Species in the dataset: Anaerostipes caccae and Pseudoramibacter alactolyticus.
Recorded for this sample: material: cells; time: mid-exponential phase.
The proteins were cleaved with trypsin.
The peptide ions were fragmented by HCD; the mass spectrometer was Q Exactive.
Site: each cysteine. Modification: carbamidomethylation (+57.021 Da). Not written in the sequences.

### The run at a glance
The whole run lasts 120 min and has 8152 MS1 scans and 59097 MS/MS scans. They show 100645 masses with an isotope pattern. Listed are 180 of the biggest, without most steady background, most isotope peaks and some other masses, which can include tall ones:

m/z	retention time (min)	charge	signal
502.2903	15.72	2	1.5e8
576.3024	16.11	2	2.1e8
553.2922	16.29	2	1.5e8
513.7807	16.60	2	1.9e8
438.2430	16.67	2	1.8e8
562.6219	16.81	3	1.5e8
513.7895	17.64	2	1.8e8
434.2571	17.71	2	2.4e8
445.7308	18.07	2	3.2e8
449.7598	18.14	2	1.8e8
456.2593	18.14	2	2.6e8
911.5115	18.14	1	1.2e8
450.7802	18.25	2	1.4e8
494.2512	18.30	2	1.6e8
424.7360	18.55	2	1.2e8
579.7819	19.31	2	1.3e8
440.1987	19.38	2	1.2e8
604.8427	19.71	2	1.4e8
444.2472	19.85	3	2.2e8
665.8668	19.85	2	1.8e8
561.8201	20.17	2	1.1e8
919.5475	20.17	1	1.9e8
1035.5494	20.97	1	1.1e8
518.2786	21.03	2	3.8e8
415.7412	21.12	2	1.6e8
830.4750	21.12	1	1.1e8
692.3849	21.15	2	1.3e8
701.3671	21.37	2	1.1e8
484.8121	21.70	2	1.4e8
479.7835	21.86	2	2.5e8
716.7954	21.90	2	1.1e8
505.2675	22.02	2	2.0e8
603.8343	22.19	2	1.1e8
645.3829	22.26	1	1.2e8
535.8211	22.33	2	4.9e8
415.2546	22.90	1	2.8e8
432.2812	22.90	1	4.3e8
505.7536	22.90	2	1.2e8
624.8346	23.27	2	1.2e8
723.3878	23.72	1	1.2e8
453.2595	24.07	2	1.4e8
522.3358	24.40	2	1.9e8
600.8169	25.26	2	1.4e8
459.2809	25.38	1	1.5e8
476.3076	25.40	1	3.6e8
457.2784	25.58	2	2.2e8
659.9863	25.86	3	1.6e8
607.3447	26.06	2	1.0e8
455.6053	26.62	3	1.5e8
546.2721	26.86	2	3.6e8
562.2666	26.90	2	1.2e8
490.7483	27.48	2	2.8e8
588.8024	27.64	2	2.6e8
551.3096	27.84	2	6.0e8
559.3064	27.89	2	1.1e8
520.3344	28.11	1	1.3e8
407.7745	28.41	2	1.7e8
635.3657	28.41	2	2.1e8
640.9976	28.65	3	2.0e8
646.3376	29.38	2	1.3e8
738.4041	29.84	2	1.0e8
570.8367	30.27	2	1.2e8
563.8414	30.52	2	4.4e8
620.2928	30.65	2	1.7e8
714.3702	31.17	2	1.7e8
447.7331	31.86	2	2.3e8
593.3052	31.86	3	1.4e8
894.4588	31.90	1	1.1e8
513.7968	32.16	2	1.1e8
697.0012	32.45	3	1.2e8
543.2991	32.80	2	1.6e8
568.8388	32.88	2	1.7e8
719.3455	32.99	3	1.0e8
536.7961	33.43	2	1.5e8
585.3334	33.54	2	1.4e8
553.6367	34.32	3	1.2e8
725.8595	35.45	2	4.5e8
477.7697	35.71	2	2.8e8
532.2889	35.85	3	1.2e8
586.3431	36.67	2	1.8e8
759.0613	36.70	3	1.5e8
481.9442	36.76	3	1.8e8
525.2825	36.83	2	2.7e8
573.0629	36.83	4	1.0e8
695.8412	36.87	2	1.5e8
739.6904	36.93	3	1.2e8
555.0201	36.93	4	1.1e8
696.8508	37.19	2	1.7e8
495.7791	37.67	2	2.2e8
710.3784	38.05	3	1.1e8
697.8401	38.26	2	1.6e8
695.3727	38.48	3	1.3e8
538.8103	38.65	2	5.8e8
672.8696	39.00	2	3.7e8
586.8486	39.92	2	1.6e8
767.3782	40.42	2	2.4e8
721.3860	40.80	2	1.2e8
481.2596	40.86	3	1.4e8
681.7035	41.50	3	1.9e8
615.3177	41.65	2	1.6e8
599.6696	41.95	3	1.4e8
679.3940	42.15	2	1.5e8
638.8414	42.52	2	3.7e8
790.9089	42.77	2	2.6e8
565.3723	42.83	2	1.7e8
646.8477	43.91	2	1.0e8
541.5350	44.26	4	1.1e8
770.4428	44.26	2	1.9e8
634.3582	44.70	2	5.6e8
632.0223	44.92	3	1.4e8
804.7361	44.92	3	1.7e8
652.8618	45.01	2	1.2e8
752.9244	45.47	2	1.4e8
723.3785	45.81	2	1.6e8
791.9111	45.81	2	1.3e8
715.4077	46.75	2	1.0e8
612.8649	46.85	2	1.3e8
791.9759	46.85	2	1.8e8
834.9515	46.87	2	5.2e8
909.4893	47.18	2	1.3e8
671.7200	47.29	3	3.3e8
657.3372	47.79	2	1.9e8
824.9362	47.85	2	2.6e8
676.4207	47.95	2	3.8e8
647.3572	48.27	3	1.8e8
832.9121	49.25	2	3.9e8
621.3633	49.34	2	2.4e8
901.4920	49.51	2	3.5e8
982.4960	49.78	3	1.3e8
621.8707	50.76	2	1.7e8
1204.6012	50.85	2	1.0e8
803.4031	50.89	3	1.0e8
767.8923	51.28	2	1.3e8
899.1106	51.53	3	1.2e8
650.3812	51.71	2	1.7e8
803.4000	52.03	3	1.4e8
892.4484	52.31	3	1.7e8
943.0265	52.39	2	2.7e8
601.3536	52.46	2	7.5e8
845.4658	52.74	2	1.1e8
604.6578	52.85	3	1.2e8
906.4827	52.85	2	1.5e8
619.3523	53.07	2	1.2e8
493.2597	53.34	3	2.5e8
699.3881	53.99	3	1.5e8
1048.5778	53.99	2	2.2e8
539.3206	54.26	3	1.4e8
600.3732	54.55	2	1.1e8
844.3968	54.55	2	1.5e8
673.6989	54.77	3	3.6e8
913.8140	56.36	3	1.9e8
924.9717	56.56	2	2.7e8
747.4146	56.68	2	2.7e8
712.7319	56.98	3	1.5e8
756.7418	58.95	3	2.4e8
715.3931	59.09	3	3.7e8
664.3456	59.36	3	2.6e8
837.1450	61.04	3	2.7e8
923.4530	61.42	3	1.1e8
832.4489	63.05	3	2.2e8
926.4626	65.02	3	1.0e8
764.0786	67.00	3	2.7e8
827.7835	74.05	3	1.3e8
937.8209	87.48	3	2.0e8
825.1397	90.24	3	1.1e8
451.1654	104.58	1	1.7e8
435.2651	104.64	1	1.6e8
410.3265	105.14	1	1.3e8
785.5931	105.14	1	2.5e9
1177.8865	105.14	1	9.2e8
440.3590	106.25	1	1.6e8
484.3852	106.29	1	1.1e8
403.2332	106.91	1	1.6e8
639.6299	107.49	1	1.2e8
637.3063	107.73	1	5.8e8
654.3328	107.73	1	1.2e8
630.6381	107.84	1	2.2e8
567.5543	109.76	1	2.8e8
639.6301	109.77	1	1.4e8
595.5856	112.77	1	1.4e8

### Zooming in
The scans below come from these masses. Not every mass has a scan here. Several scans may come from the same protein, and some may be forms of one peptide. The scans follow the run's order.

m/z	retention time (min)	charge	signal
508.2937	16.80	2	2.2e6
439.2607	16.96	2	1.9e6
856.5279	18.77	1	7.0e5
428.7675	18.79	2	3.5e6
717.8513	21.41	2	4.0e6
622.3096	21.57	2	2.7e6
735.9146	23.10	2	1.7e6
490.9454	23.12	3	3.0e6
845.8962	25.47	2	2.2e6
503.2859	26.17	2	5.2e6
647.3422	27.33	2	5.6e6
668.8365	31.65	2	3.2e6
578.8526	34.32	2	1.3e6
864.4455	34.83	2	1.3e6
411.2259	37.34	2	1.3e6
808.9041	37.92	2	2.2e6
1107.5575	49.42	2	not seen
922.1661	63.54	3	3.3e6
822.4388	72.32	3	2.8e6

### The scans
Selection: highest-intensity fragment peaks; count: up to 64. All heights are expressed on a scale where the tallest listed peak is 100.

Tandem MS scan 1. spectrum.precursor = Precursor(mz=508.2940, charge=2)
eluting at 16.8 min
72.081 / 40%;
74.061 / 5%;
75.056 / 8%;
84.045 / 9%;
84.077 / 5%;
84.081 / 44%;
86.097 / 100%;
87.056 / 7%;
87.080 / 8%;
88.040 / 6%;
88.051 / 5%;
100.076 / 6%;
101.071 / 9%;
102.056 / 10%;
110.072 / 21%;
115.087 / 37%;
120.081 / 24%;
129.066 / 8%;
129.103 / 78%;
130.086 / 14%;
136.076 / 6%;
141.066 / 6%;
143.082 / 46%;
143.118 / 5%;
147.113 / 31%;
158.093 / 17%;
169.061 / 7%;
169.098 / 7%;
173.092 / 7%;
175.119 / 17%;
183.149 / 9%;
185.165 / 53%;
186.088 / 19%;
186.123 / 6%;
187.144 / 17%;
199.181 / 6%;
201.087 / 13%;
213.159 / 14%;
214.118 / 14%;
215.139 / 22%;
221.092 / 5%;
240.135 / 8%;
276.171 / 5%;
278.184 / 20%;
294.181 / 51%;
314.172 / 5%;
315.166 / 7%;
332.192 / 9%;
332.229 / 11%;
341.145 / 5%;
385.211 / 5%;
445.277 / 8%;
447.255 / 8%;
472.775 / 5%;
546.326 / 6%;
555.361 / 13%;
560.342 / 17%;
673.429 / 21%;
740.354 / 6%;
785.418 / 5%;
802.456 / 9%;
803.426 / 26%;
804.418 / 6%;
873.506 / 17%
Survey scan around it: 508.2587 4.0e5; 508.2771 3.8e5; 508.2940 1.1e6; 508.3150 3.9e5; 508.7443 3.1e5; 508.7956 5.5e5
Peptide: AAAEILDGKK
Assignment confidence: 0.99
Lower-ranked matches: none in contention
From: 3-isopropylmalate dehydratase large subunit (leuC, B0MIU0, Anaerostipes caccae)
Fragment ions: y1 at 147.113, y3 at 332.229, y4 at 447.255, y5 at 560.342, y6 at 673.429, y8 at 873.506, y9 2+ at 472.775, b2 at 143.082, b3 at 214.118, y1-H2O at 129.103, y1-NH3 at 130.086, a2 at 115.087, a3 at 186.123, int(AEI) at 314.172, int(AAEI) at 385.211, E-H2O immonium at 84.045, K-NH3 immonium at 84.081, L/I immonium at 86.097, D immonium at 88.040, E immonium at 102.056

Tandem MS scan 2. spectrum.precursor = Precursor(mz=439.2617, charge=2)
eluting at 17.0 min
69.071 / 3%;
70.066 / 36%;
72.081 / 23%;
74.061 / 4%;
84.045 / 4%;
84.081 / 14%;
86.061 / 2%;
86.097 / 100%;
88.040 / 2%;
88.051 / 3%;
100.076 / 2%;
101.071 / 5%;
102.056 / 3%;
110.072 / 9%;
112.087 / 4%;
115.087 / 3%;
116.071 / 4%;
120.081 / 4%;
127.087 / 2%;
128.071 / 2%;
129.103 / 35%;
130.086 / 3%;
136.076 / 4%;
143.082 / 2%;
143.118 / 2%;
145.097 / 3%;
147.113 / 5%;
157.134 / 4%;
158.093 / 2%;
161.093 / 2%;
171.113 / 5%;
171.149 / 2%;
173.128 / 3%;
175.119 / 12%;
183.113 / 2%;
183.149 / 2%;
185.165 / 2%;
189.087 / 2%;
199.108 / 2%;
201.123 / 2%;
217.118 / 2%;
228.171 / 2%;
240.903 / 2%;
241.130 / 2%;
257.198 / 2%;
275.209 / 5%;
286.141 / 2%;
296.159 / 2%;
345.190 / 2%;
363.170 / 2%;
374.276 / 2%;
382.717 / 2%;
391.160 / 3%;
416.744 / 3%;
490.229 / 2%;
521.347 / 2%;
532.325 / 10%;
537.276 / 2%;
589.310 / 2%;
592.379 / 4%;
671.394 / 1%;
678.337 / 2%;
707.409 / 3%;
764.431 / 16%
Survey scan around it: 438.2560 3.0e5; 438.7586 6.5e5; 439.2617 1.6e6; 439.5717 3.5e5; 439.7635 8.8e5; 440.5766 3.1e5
Peptide: IGDAFVKK
Assignment confidence: 0.99
Lower-ranked matches: none in contention
From: 3-isopropylmalate dehydratase large subunit (leuC, B0MIU0, Anaerostipes caccae)
Fragment ions: y1 at 147.113, y2 at 275.209, y3 at 374.276, y4 at 521.347, y5 at 592.379, y6 at 707.409, y7 at 764.431, y7 2+ at 382.717, b2 at 171.113, b3 at 286.141, y1-H2O at 129.103, y1-NH3 at 130.086, y2-H2O at 257.198, a2 at 143.118, int(VK) at 228.171, int(GDAF) at 391.160, V immonium at 72.081, K-NH3 immonium at 84.081, L/I immonium at 86.097, D immonium at 88.040, F immonium at 120.081

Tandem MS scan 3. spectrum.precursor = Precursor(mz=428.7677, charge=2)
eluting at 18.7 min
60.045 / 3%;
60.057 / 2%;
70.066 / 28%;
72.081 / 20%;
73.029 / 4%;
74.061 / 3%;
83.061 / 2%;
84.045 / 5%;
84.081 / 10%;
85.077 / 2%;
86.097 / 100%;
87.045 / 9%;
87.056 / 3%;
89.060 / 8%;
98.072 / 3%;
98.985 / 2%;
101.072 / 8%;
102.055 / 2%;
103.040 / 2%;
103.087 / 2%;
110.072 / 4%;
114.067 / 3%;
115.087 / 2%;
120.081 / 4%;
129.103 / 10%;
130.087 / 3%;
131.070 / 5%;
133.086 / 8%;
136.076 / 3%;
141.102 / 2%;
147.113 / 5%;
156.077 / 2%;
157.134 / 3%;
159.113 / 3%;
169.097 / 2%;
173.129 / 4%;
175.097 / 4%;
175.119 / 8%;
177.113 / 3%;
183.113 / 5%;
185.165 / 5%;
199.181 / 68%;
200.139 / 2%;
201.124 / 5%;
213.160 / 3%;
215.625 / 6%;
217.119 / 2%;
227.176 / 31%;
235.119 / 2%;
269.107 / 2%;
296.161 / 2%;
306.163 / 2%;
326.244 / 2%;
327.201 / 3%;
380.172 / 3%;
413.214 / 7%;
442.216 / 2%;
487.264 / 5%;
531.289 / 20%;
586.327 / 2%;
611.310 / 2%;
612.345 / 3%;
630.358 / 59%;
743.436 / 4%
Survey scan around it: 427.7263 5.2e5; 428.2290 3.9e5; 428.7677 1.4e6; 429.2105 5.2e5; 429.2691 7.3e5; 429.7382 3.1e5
Peptide: LIVTPASR
Assignment confidence: 0.99
Lower-ranked matches: none in contention
From: 3-isopropylmalate dehydratase large subunit (leuC, B0MIU0, Anaerostipes caccae)
Fragment ions: y1 at 175.119, y4 2+ at 215.625, y5 at 531.289, y6 at 630.358, y7 at 743.436, b2 at 227.176, b3 at 326.244, y4-NH3 at 413.214, y6-H2O at 612.345, a2 at 199.181, int(PA-CO) at 141.102, int(PA) at 169.097, int(VT-CO) at 173.129, int(VT-H2O) at 183.113, int(IV-CO) at 185.165, int(VT) at 201.124, int(IV) at 213.160, S immonium at 60.045, P immonium at 70.066, V immonium at 72.081, T immonium at 74.061, L/I immonium at 86.097

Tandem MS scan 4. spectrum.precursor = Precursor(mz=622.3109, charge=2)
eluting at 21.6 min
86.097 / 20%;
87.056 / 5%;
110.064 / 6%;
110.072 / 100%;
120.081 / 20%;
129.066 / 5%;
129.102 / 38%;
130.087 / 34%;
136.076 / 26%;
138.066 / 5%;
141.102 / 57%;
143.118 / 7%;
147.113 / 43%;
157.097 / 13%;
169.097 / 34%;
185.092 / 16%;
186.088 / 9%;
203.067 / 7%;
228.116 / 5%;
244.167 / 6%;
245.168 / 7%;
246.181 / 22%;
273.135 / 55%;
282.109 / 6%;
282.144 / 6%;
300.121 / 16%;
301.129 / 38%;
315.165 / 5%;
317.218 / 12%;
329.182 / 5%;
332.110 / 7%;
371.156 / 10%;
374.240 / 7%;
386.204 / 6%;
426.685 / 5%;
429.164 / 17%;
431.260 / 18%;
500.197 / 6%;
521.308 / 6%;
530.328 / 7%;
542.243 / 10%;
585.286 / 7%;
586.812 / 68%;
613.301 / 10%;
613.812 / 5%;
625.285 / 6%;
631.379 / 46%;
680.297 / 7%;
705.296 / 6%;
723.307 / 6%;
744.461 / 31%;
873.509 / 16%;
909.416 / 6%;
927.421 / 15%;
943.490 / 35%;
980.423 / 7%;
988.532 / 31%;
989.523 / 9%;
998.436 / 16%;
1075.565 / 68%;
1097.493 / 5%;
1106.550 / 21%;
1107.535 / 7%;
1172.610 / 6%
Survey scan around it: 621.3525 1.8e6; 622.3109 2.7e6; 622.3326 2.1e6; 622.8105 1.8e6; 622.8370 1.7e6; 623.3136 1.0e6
Peptide: HYGTYTFGAVK
Assignment confidence: 0.99
Lower-ranked matches: none in contention
From: Glucokinase (ANACAC_00636, B0MAR0, Anaerostipes caccae)
Fragment ions: y1 at 147.113, y2 at 246.181, y3 at 317.218, y4 at 374.240, y5 at 521.308, y9 at 943.490, y10 at 1106.550, b2 at 301.129, b6 at 723.307, b9 at 998.436, y1-H2O at 129.102, y1-NH3 at 130.087, b6-H2O at 705.296, b7-H2O 2+ at 426.685, b9-H2O at 980.423, a2 at 273.135, parent-H2O 2+ at 613.301, int(GA) at 129.066, H immonium at 110.072, F immonium at 120.081, Y immonium at 136.076
Likely co-fragmented peptide: APSDEITVNAVK, charge 2, m/z 622.33; its peaks: b2 at 169.097, b4 at 371.156, y4 at 431.260, b5 at 500.197, y5 at 530.328, y6 at 631.379, y7 at 744.461, y8 at 873.509, y9 at 988.532, y10 at 1075.565, y11 at 1172.610

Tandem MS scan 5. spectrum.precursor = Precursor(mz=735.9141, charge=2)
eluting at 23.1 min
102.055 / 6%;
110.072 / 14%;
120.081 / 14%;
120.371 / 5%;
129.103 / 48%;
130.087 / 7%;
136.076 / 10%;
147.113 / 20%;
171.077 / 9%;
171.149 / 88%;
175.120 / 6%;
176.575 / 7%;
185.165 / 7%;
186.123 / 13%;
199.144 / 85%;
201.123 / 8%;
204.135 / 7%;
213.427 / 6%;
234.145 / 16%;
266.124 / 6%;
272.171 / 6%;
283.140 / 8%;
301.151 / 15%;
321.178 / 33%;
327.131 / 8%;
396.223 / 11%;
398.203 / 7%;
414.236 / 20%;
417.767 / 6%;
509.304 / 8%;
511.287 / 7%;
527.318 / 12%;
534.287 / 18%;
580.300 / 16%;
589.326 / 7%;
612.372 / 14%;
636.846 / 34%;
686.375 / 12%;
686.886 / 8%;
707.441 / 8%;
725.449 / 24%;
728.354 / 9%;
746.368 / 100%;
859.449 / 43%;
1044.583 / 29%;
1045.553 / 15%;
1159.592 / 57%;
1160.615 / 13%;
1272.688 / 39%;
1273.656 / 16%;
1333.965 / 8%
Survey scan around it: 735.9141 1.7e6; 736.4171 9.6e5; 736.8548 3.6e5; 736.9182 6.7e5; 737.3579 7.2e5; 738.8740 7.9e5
Peptide: VVIDGKLPDNVSSK
Assignment confidence: 0.99
Lower-ranked matches: none in contention
From: 3-isopropylmalate dehydratase large subunit (leuC, B0MIU0, Anaerostipes caccae)
Fragment ions: y1 at 147.113, y2 at 234.145, y3 at 321.178, y5 at 534.287, y7 at 746.368, y8 at 859.449, y10 at 1044.583, y11 at 1159.592, y11 2+ at 580.300, y12 at 1272.688, y12 2+ at 636.846, y13 2+ at 686.375, b2 at 199.144, b6 at 612.372, b7 at 725.449, y1-H2O at 129.103, y1-NH3 at 130.087, y7-H2O at 728.354, b7-H2O at 707.441, a2 at 171.149, int(GK) at 186.123, int(DGK) at 301.151, int(PDN) at 327.131, int(IDGK) at 414.236

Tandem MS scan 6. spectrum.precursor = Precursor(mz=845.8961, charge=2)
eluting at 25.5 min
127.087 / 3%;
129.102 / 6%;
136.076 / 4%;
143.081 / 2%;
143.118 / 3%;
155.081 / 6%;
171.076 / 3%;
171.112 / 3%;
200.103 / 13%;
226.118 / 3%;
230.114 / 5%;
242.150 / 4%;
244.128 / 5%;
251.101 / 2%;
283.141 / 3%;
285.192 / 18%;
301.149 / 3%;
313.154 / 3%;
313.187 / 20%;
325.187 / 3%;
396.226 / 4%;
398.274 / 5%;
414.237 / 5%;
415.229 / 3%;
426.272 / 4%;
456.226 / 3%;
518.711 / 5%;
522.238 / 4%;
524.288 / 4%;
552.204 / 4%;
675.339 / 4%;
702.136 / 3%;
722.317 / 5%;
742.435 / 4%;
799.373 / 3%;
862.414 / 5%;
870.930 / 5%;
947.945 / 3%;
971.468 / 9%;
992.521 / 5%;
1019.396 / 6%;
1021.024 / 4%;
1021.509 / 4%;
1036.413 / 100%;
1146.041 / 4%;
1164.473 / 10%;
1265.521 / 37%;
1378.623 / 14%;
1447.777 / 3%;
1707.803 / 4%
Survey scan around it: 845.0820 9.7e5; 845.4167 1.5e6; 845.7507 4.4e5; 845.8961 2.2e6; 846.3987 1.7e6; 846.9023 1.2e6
Peptide: AGAIITQPGCGLCCGR
Assignment confidence: 0.90
Lower-ranked matches: none in contention
From: 3-isopropylmalate dehydratase large subunit (leuC, B0MIU0, Anaerostipes caccae)
Fragment ions: y4 at 552.204, y9 at 1036.413, y9 2+ at 518.711, y10 at 1164.473, y11 at 1265.521, b3 at 200.103, b4 at 313.187, b5 at 426.272, y9-NH3 at 1019.396, a4 at 285.192, a5 at 398.274, int(PG-CO) at 127.087, int(GL-CO) at 143.118, int(PG) at 155.081, int(GL) at 171.112, int(QP) at 226.118, int(TQ) at 230.114, int(GAI) at 242.150, int(QPG) at 283.141

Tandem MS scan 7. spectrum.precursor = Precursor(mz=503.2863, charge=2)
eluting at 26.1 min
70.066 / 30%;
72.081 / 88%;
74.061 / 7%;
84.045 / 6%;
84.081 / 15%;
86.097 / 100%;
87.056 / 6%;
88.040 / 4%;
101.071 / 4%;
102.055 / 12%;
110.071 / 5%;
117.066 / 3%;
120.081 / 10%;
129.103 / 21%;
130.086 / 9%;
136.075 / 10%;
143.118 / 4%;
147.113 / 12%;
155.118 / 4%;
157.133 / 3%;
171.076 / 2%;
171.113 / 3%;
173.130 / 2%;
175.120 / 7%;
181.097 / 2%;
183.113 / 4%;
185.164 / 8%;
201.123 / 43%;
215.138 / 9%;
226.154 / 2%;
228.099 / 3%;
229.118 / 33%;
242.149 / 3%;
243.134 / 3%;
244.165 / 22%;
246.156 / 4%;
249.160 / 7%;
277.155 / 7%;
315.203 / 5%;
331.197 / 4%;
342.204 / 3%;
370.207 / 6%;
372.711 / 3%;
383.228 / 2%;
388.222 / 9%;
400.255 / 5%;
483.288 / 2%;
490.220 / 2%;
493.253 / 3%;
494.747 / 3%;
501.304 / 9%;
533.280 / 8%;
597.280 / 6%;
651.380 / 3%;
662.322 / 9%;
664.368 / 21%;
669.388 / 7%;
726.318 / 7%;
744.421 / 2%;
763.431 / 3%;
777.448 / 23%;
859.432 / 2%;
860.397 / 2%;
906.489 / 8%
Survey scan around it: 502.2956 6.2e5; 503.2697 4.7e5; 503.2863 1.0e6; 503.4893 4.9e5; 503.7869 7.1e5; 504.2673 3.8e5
Peptide: VEIYLGSPK
Assignment confidence: 0.99
Lower-ranked matches: none in contention
From: 3-isopropylmalate dehydratase large subunit (leuC, B0MIU0, Anaerostipes caccae)
Fragment ions: y1 at 147.113, y2 at 244.165, y3 at 331.197, y4 at 388.222, y5 at 501.304, y6 at 664.368, y7 at 777.448, y8 at 906.489, b2 at 229.118, b3 at 342.204, y1-H2O at 129.103, y1-NH3 at 130.086, y2-H2O at 226.154, y4-H2O at 370.207, y5-H2O at 483.288, y5-H2O 2+ at 242.149, a2 at 201.123, int(LG-CO) at 143.118, int(LG) at 171.113, int(EI-CO) at 215.138, int(EI) at 243.134, int(IY-CO) at 249.160, int(IY) at 277.155, P immonium at 70.066, V immonium at 72.081, E-H2O immonium at 84.045, K-NH3 immonium at 84.081, L/I immonium at 86.097, E immonium at 102.055, Y immonium at 136.075

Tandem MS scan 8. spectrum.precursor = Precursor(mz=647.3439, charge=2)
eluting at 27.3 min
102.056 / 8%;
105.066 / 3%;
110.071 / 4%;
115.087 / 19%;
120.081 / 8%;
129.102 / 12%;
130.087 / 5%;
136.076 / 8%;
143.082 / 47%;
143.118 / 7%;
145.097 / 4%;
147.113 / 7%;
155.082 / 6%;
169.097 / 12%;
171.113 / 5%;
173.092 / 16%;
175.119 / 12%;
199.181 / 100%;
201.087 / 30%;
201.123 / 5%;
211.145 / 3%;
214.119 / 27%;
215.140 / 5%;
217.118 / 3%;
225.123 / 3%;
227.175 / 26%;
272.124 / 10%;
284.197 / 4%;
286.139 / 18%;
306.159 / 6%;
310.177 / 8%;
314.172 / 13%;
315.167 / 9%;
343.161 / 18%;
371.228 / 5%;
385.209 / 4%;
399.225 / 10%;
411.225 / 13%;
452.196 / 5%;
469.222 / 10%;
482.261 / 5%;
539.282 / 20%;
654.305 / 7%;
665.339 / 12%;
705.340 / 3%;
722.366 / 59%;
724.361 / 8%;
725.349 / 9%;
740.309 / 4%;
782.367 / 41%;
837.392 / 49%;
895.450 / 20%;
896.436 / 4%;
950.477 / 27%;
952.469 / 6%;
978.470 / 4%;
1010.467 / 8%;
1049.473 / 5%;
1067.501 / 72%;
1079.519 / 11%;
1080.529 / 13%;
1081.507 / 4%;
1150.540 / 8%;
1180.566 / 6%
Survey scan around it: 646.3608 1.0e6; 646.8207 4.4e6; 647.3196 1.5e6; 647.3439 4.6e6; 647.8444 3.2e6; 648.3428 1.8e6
Peptide: LIGDLGADGATYK
Assignment confidence: 0.90
Lower-ranked matches: none in contention
From: 3-isopropylmalate dehydratase large subunit (leuC, B0MIU0, Anaerostipes caccae)
Fragment ions: y1 at 147.113, y2 at 310.177, y3 at 411.225, y4 at 482.261, y5 at 539.282, y6 at 654.305, y7 at 725.349, y8 at 782.367, y9 at 895.450, y10 at 1010.467, y11 at 1067.501, y12 at 1180.566, b2 at 227.175, b3 at 284.197, b4 at 399.225, y1-H2O at 129.102, y1-NH3 at 130.087, y11-H2O at 1049.473, a2 at 199.181, a4 at 371.228, int(IG-CO) at 143.118, int(AT-CO) at 145.097, int(AT-H2O) at 155.082, int(IG) at 171.113, int(AT) at 173.092, int(IGD) at 286.139, Y immonium at 136.076
Likely co-fragmented peptide: AAAELDGPVYMR, charge 2, m/z 646.82; its peaks: b2 at 143.082, y1 at 175.119, b3 at 214.119, y2 at 306.159, b4 at 343.161, y3 at 469.222, y6 at 722.366, y7 at 837.392, y8 at 950.477, y9 at 1079.519

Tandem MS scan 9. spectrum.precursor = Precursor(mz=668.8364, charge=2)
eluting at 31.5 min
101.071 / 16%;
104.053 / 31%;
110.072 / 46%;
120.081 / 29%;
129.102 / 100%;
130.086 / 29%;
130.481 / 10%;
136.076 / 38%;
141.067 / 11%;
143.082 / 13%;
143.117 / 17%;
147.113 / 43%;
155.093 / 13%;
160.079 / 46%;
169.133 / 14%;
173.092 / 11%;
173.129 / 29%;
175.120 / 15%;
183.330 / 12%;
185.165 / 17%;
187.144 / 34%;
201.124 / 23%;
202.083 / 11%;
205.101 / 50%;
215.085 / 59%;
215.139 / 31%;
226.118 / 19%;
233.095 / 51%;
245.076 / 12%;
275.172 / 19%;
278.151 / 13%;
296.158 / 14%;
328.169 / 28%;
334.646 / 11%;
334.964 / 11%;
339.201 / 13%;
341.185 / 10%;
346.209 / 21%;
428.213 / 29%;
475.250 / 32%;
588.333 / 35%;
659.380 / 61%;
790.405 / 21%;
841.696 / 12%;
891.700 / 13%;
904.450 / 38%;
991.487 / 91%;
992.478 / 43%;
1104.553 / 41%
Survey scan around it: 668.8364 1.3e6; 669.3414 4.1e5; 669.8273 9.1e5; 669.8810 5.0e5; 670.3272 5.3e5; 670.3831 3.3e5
Peptide: MTISNMAIEAGAK
Assignment confidence: 0.99
Lower-ranked matches: none in contention
From: 3-isopropylmalate dehydratase large subunit (leuC, B0MIU0, Anaerostipes caccae)
Fragment ions: y1 at 147.113, y3 at 275.172, y4 at 346.209, y5 at 475.250, y6 at 588.333, y7 at 659.380, y8 at 790.405, y9 at 904.450, y10 at 991.487, y11 at 1104.553, b2 at 233.095, y1-H2O at 129.102, y1-NH3 at 130.086, y2-NH3 at 201.124, b2-H2O at 215.085, b3-H2O at 328.169, a2 at 205.101, int(TI-CO) at 187.144, int(SN) at 202.083, int(TI) at 215.139, M immonium at 104.053

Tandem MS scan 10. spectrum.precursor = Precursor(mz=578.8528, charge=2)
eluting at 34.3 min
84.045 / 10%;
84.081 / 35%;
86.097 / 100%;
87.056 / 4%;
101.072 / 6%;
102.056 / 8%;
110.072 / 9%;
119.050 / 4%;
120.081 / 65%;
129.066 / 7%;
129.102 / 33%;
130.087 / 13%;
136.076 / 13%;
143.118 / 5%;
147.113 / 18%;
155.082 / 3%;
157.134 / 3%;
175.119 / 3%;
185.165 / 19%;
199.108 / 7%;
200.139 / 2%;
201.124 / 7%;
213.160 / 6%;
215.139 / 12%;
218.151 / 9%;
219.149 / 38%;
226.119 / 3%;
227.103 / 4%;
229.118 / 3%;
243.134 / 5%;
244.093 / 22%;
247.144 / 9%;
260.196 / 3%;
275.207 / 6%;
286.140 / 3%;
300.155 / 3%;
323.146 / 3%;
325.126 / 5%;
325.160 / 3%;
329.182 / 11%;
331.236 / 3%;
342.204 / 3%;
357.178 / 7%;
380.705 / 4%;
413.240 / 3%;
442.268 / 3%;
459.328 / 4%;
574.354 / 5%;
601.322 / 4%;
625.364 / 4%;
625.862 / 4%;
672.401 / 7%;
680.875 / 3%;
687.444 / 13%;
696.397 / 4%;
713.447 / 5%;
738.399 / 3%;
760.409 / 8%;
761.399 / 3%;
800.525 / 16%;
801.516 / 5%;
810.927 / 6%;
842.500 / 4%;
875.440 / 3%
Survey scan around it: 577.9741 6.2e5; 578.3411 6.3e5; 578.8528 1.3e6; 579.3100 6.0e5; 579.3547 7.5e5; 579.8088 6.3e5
Peptide: AGDILLDAIKK
Assignment confidence: 0.99
Lower-ranked matches: none in contention
From: Glucokinase (ANACAC_00636, B0MAR0, Anaerostipes caccae)
Fragment ions: y1 at 147.113, y2 at 275.207, y4 at 459.328, y5 at 574.354, y6 at 687.444, y7 at 800.525, b2 at 129.066, b3 at 244.093, b4 at 357.178, y1-H2O at 129.102, y1-NH3 at 130.087, a2 at 101.072, a4 at 329.182, int(GDI) at 286.140, int(LDA) at 300.155, int(DIL) at 342.204, int(LLDA) at 413.240, K-NH3 immonium at 84.081, L/I immonium at 86.097

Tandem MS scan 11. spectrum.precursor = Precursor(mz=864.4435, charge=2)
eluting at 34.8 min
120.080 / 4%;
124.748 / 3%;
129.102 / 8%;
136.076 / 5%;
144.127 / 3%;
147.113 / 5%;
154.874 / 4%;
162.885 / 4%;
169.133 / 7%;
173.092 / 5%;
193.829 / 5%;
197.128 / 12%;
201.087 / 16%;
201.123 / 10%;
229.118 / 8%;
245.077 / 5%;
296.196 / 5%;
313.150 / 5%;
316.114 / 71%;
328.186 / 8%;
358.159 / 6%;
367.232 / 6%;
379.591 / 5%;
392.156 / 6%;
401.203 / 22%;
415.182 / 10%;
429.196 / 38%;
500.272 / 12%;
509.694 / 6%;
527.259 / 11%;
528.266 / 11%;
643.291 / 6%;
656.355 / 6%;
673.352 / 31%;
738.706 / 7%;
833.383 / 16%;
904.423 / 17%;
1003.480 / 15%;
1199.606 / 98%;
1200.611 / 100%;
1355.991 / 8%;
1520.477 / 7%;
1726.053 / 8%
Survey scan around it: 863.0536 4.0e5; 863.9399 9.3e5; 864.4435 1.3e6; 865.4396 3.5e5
Peptide: AEDLVPVVACPSQVDK as its M+1 isotope
Assignment confidence: 0.99
Lower-ranked matches: none in contention
From: 3-isopropylmalate dehydratase large subunit (leuC, B0MIU0, Anaerostipes caccae)
Fragment ions: y1 at 147.113, y6 at 673.352, y7 at 833.383, y8 at 904.423, y9 at 1003.480, y11 at 1199.606, b2 at 201.087, b3 at 316.114, b4 at 429.196, b5 at 528.266, y1-H2O at 129.102, a2 at 173.092, a4 at 401.203, a5 at 500.272, int(VP-CO) at 169.133, int(VP) at 197.128, int(DL-CO) at 201.123, int(DL) at 229.118, int(ED) at 245.077, int(VPV) at 296.196, int(PSQ) at 313.150, int(DLV) at 328.186, int(EDL) at 358.159, int(PVVA) at 367.232, y11 M+1 at 1200.611

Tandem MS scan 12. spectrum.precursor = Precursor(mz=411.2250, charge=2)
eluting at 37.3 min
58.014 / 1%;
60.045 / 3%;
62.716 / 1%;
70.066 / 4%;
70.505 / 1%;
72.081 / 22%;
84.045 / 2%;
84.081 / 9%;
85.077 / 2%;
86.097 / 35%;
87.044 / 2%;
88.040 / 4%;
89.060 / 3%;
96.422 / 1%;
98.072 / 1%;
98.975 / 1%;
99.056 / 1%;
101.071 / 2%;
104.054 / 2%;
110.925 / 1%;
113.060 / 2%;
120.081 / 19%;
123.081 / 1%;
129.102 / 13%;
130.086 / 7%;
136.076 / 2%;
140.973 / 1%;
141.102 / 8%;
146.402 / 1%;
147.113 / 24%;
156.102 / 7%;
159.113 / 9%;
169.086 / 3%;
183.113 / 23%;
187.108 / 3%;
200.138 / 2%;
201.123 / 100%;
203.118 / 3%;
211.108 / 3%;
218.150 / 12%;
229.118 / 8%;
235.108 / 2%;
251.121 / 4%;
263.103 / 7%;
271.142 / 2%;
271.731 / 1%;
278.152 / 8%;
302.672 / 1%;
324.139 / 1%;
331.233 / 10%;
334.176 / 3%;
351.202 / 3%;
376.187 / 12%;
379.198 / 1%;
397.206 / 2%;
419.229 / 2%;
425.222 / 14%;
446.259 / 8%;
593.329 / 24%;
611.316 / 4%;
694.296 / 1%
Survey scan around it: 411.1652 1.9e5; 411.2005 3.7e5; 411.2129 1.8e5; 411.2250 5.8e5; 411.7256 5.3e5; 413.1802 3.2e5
Peptide: DIFDLAK
Assignment confidence: 0.99
Lower-ranked matches: none in contention
From: Glucokinase (ANACAC_00636, B0MAR0, Anaerostipes caccae)
Fragment ions: y1 at 147.113, y2 at 218.150, y3 at 331.233, y4 at 446.259, y5 at 593.329, b2 at 229.118, b3 at 376.187, y1-H2O at 129.102, y1-NH3 at 130.086, y2-H2O at 200.138, b2-H2O at 211.108, a1 at 88.040, a2 at 201.123, int(FD-CO) at 235.108, int(FD) at 263.103, K-NH3 immonium at 84.081, L/I immonium at 86.097, F immonium at 120.081

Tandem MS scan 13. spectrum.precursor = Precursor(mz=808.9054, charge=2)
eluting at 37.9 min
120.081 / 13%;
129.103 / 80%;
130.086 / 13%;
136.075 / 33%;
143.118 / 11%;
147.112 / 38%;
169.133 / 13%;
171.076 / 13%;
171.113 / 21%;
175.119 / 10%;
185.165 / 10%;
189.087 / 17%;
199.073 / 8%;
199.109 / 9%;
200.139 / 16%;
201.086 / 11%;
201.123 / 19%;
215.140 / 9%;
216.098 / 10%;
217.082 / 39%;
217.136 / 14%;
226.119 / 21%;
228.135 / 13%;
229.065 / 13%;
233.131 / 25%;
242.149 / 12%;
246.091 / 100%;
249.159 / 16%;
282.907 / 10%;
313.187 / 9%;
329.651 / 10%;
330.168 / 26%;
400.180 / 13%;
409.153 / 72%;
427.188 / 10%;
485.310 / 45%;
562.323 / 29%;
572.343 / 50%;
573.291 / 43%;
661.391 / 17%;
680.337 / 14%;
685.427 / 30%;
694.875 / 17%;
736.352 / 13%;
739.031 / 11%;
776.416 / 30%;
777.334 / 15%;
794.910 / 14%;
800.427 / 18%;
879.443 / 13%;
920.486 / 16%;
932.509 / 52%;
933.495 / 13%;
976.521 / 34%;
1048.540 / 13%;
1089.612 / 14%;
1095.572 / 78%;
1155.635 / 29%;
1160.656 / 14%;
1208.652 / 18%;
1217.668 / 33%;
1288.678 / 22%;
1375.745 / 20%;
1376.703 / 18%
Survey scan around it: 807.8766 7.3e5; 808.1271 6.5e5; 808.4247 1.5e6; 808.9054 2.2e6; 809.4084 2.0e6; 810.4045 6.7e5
Peptide: MNYIYGVDVGGTTVK
Assignment confidence: 0.99
Lower-ranked matches: none in contention
From: Glucokinase (ANACAC_00636, B0MAR0, Anaerostipes caccae)
Fragment ions: y1 at 147.112, y6 at 562.323, y7 at 661.391, y8 at 776.416, y10 at 932.509, y11 at 1095.572, y12 at 1208.652, b2 at 246.091, b3 at 409.153, y1-H2O at 129.103, y1-NH3 at 130.086, b2-NH3 at 229.065, int(GGT) at 216.098, Y immonium at 136.075

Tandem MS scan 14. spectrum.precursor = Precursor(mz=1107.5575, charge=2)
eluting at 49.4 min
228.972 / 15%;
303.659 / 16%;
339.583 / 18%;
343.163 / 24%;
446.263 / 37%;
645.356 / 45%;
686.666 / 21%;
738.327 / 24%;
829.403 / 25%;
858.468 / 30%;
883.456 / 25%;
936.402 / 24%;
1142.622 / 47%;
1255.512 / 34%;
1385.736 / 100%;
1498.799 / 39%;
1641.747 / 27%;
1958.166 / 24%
Peptide: VNECVNLGWGQVNVAQELGK
Assignment confidence: 0.90
Lower-ranked matches: none in contention
From: Glucokinase (ANACAC_00636, B0MAR0, Anaerostipes caccae)
Fragment ions: y4 at 446.263, y6 at 645.356, y8 at 858.468, y11 at 1142.622, y13 at 1385.736, y14 at 1498.799, b3 at 343.163, b7 at 829.403

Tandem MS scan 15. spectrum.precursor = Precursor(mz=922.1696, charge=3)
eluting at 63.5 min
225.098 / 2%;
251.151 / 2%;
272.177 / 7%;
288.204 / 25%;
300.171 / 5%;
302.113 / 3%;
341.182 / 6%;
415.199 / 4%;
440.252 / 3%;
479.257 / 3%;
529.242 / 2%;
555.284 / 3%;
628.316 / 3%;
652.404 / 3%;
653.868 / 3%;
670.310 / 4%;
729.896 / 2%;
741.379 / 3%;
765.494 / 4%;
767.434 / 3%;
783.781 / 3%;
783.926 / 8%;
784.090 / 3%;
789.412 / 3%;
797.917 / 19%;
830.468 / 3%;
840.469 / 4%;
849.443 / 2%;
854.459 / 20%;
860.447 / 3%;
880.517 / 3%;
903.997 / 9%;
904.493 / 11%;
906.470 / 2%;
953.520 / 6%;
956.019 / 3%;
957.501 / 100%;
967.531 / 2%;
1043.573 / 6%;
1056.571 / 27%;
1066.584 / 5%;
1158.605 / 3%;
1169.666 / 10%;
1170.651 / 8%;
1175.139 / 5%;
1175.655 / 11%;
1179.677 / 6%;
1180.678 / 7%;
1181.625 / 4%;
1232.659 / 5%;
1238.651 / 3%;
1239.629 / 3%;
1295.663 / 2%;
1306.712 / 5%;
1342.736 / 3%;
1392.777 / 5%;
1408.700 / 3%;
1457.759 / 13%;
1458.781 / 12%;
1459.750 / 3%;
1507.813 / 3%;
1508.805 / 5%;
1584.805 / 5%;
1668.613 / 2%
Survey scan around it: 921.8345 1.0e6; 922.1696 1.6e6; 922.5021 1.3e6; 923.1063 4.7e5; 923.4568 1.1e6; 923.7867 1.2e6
Peptide: LWDPDKVVLIYDHLVPASAVEDIR as its M+1 isotope
Assignment confidence: 0.99
Lower-ranked matches: none in contention
From: 3-isopropylmalate dehydratase large subunit (leuC, B0MIU0, Anaerostipes caccae)
Fragment ions: y2 at 288.204, y7 at 789.412, y8 at 860.447, y9 at 957.501, y9 2+ at 479.257, y10 at 1056.571, y11 at 1169.666, y12 at 1306.712, y12 2+ at 653.868, y14 at 1584.805, y15 2+ at 849.443, y21 2+ at 1175.139, y22 2+ at 1232.659, b2 at 300.171, b3 at 415.199, b8 at 953.520, b9 at 1066.584, b10 at 1179.677, b11 at 1342.736, b12 at 1457.759, b13 2+ at 797.917, b14 2+ at 854.459, b15 2+ at 903.997, b22 2+ at 1238.651, a2 at 272.177, int(HL) at 251.151, int(WD) at 302.113, int(PDK) at 341.182, int(PDKV) at 440.252, int(IYDH) at 529.242, int(PDKVVL) at 652.404, b15 2+ M+1 at 904.493, b10 M+1 at 1180.678

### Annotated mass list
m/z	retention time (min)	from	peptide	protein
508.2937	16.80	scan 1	AAAEILDGKK	leuC
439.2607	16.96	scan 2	IGDAFVKK	leuC
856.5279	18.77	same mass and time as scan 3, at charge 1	LIVTPASR	leuC
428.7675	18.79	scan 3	LIVTPASR	leuC
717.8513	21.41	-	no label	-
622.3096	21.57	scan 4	HYGTYTFGAVK	Glucokinase (B0MAR0)
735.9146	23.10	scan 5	VVIDGKLPDNVSSK	leuC
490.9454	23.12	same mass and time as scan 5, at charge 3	VVIDGKLPDNVSSK	leuC
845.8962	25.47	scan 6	AGAIITQPGCGLCCGR	leuC
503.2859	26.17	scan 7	VEIYLGSPK	leuC
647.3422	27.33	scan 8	LIGDLGADGATYK	leuC
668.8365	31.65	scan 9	MTISNMAIEAGAK	leuC
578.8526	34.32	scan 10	AGDILLDAIKK	Glucokinase (B0MAR0)
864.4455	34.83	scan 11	AEDLVPVVACPSQVDK as its M+1 isotope	leuC
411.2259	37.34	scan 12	DIFDLAK	Glucokinase (B0MAR0)
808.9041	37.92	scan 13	MNYIYGVDVGGTTVK	Glucokinase (B0MAR0)
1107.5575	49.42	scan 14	VNECVNLGWGQVNVAQELGK	Glucokinase (B0MAR0)
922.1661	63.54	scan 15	LWDPDKVVLIYDHLVPASAVEDIR as its M+1 isotope	leuC
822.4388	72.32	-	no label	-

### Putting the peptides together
- Scans 1, 2, 3, 5, 6, 7, 8, 9, 11 and 15: 10 peptides of 3-isopropylmalate dehydratase large subunit (leuC, B0MIU0, Anaerostipes caccae). These scans cover residues 54-77, 81-88, 161-174, 180-192, 210-222, 262-277, 307-316, 323-330, 348-363 and 391-399 of its 414 residues.
- Scans 4, 10, 12, 13 and 14: 5 peptides of Glucokinase (ANACAC_00636, B0MAR0, Anaerostipes caccae). These scans cover residues 1-15, 81-100, 218-224 and 266-287 of its 312 residues.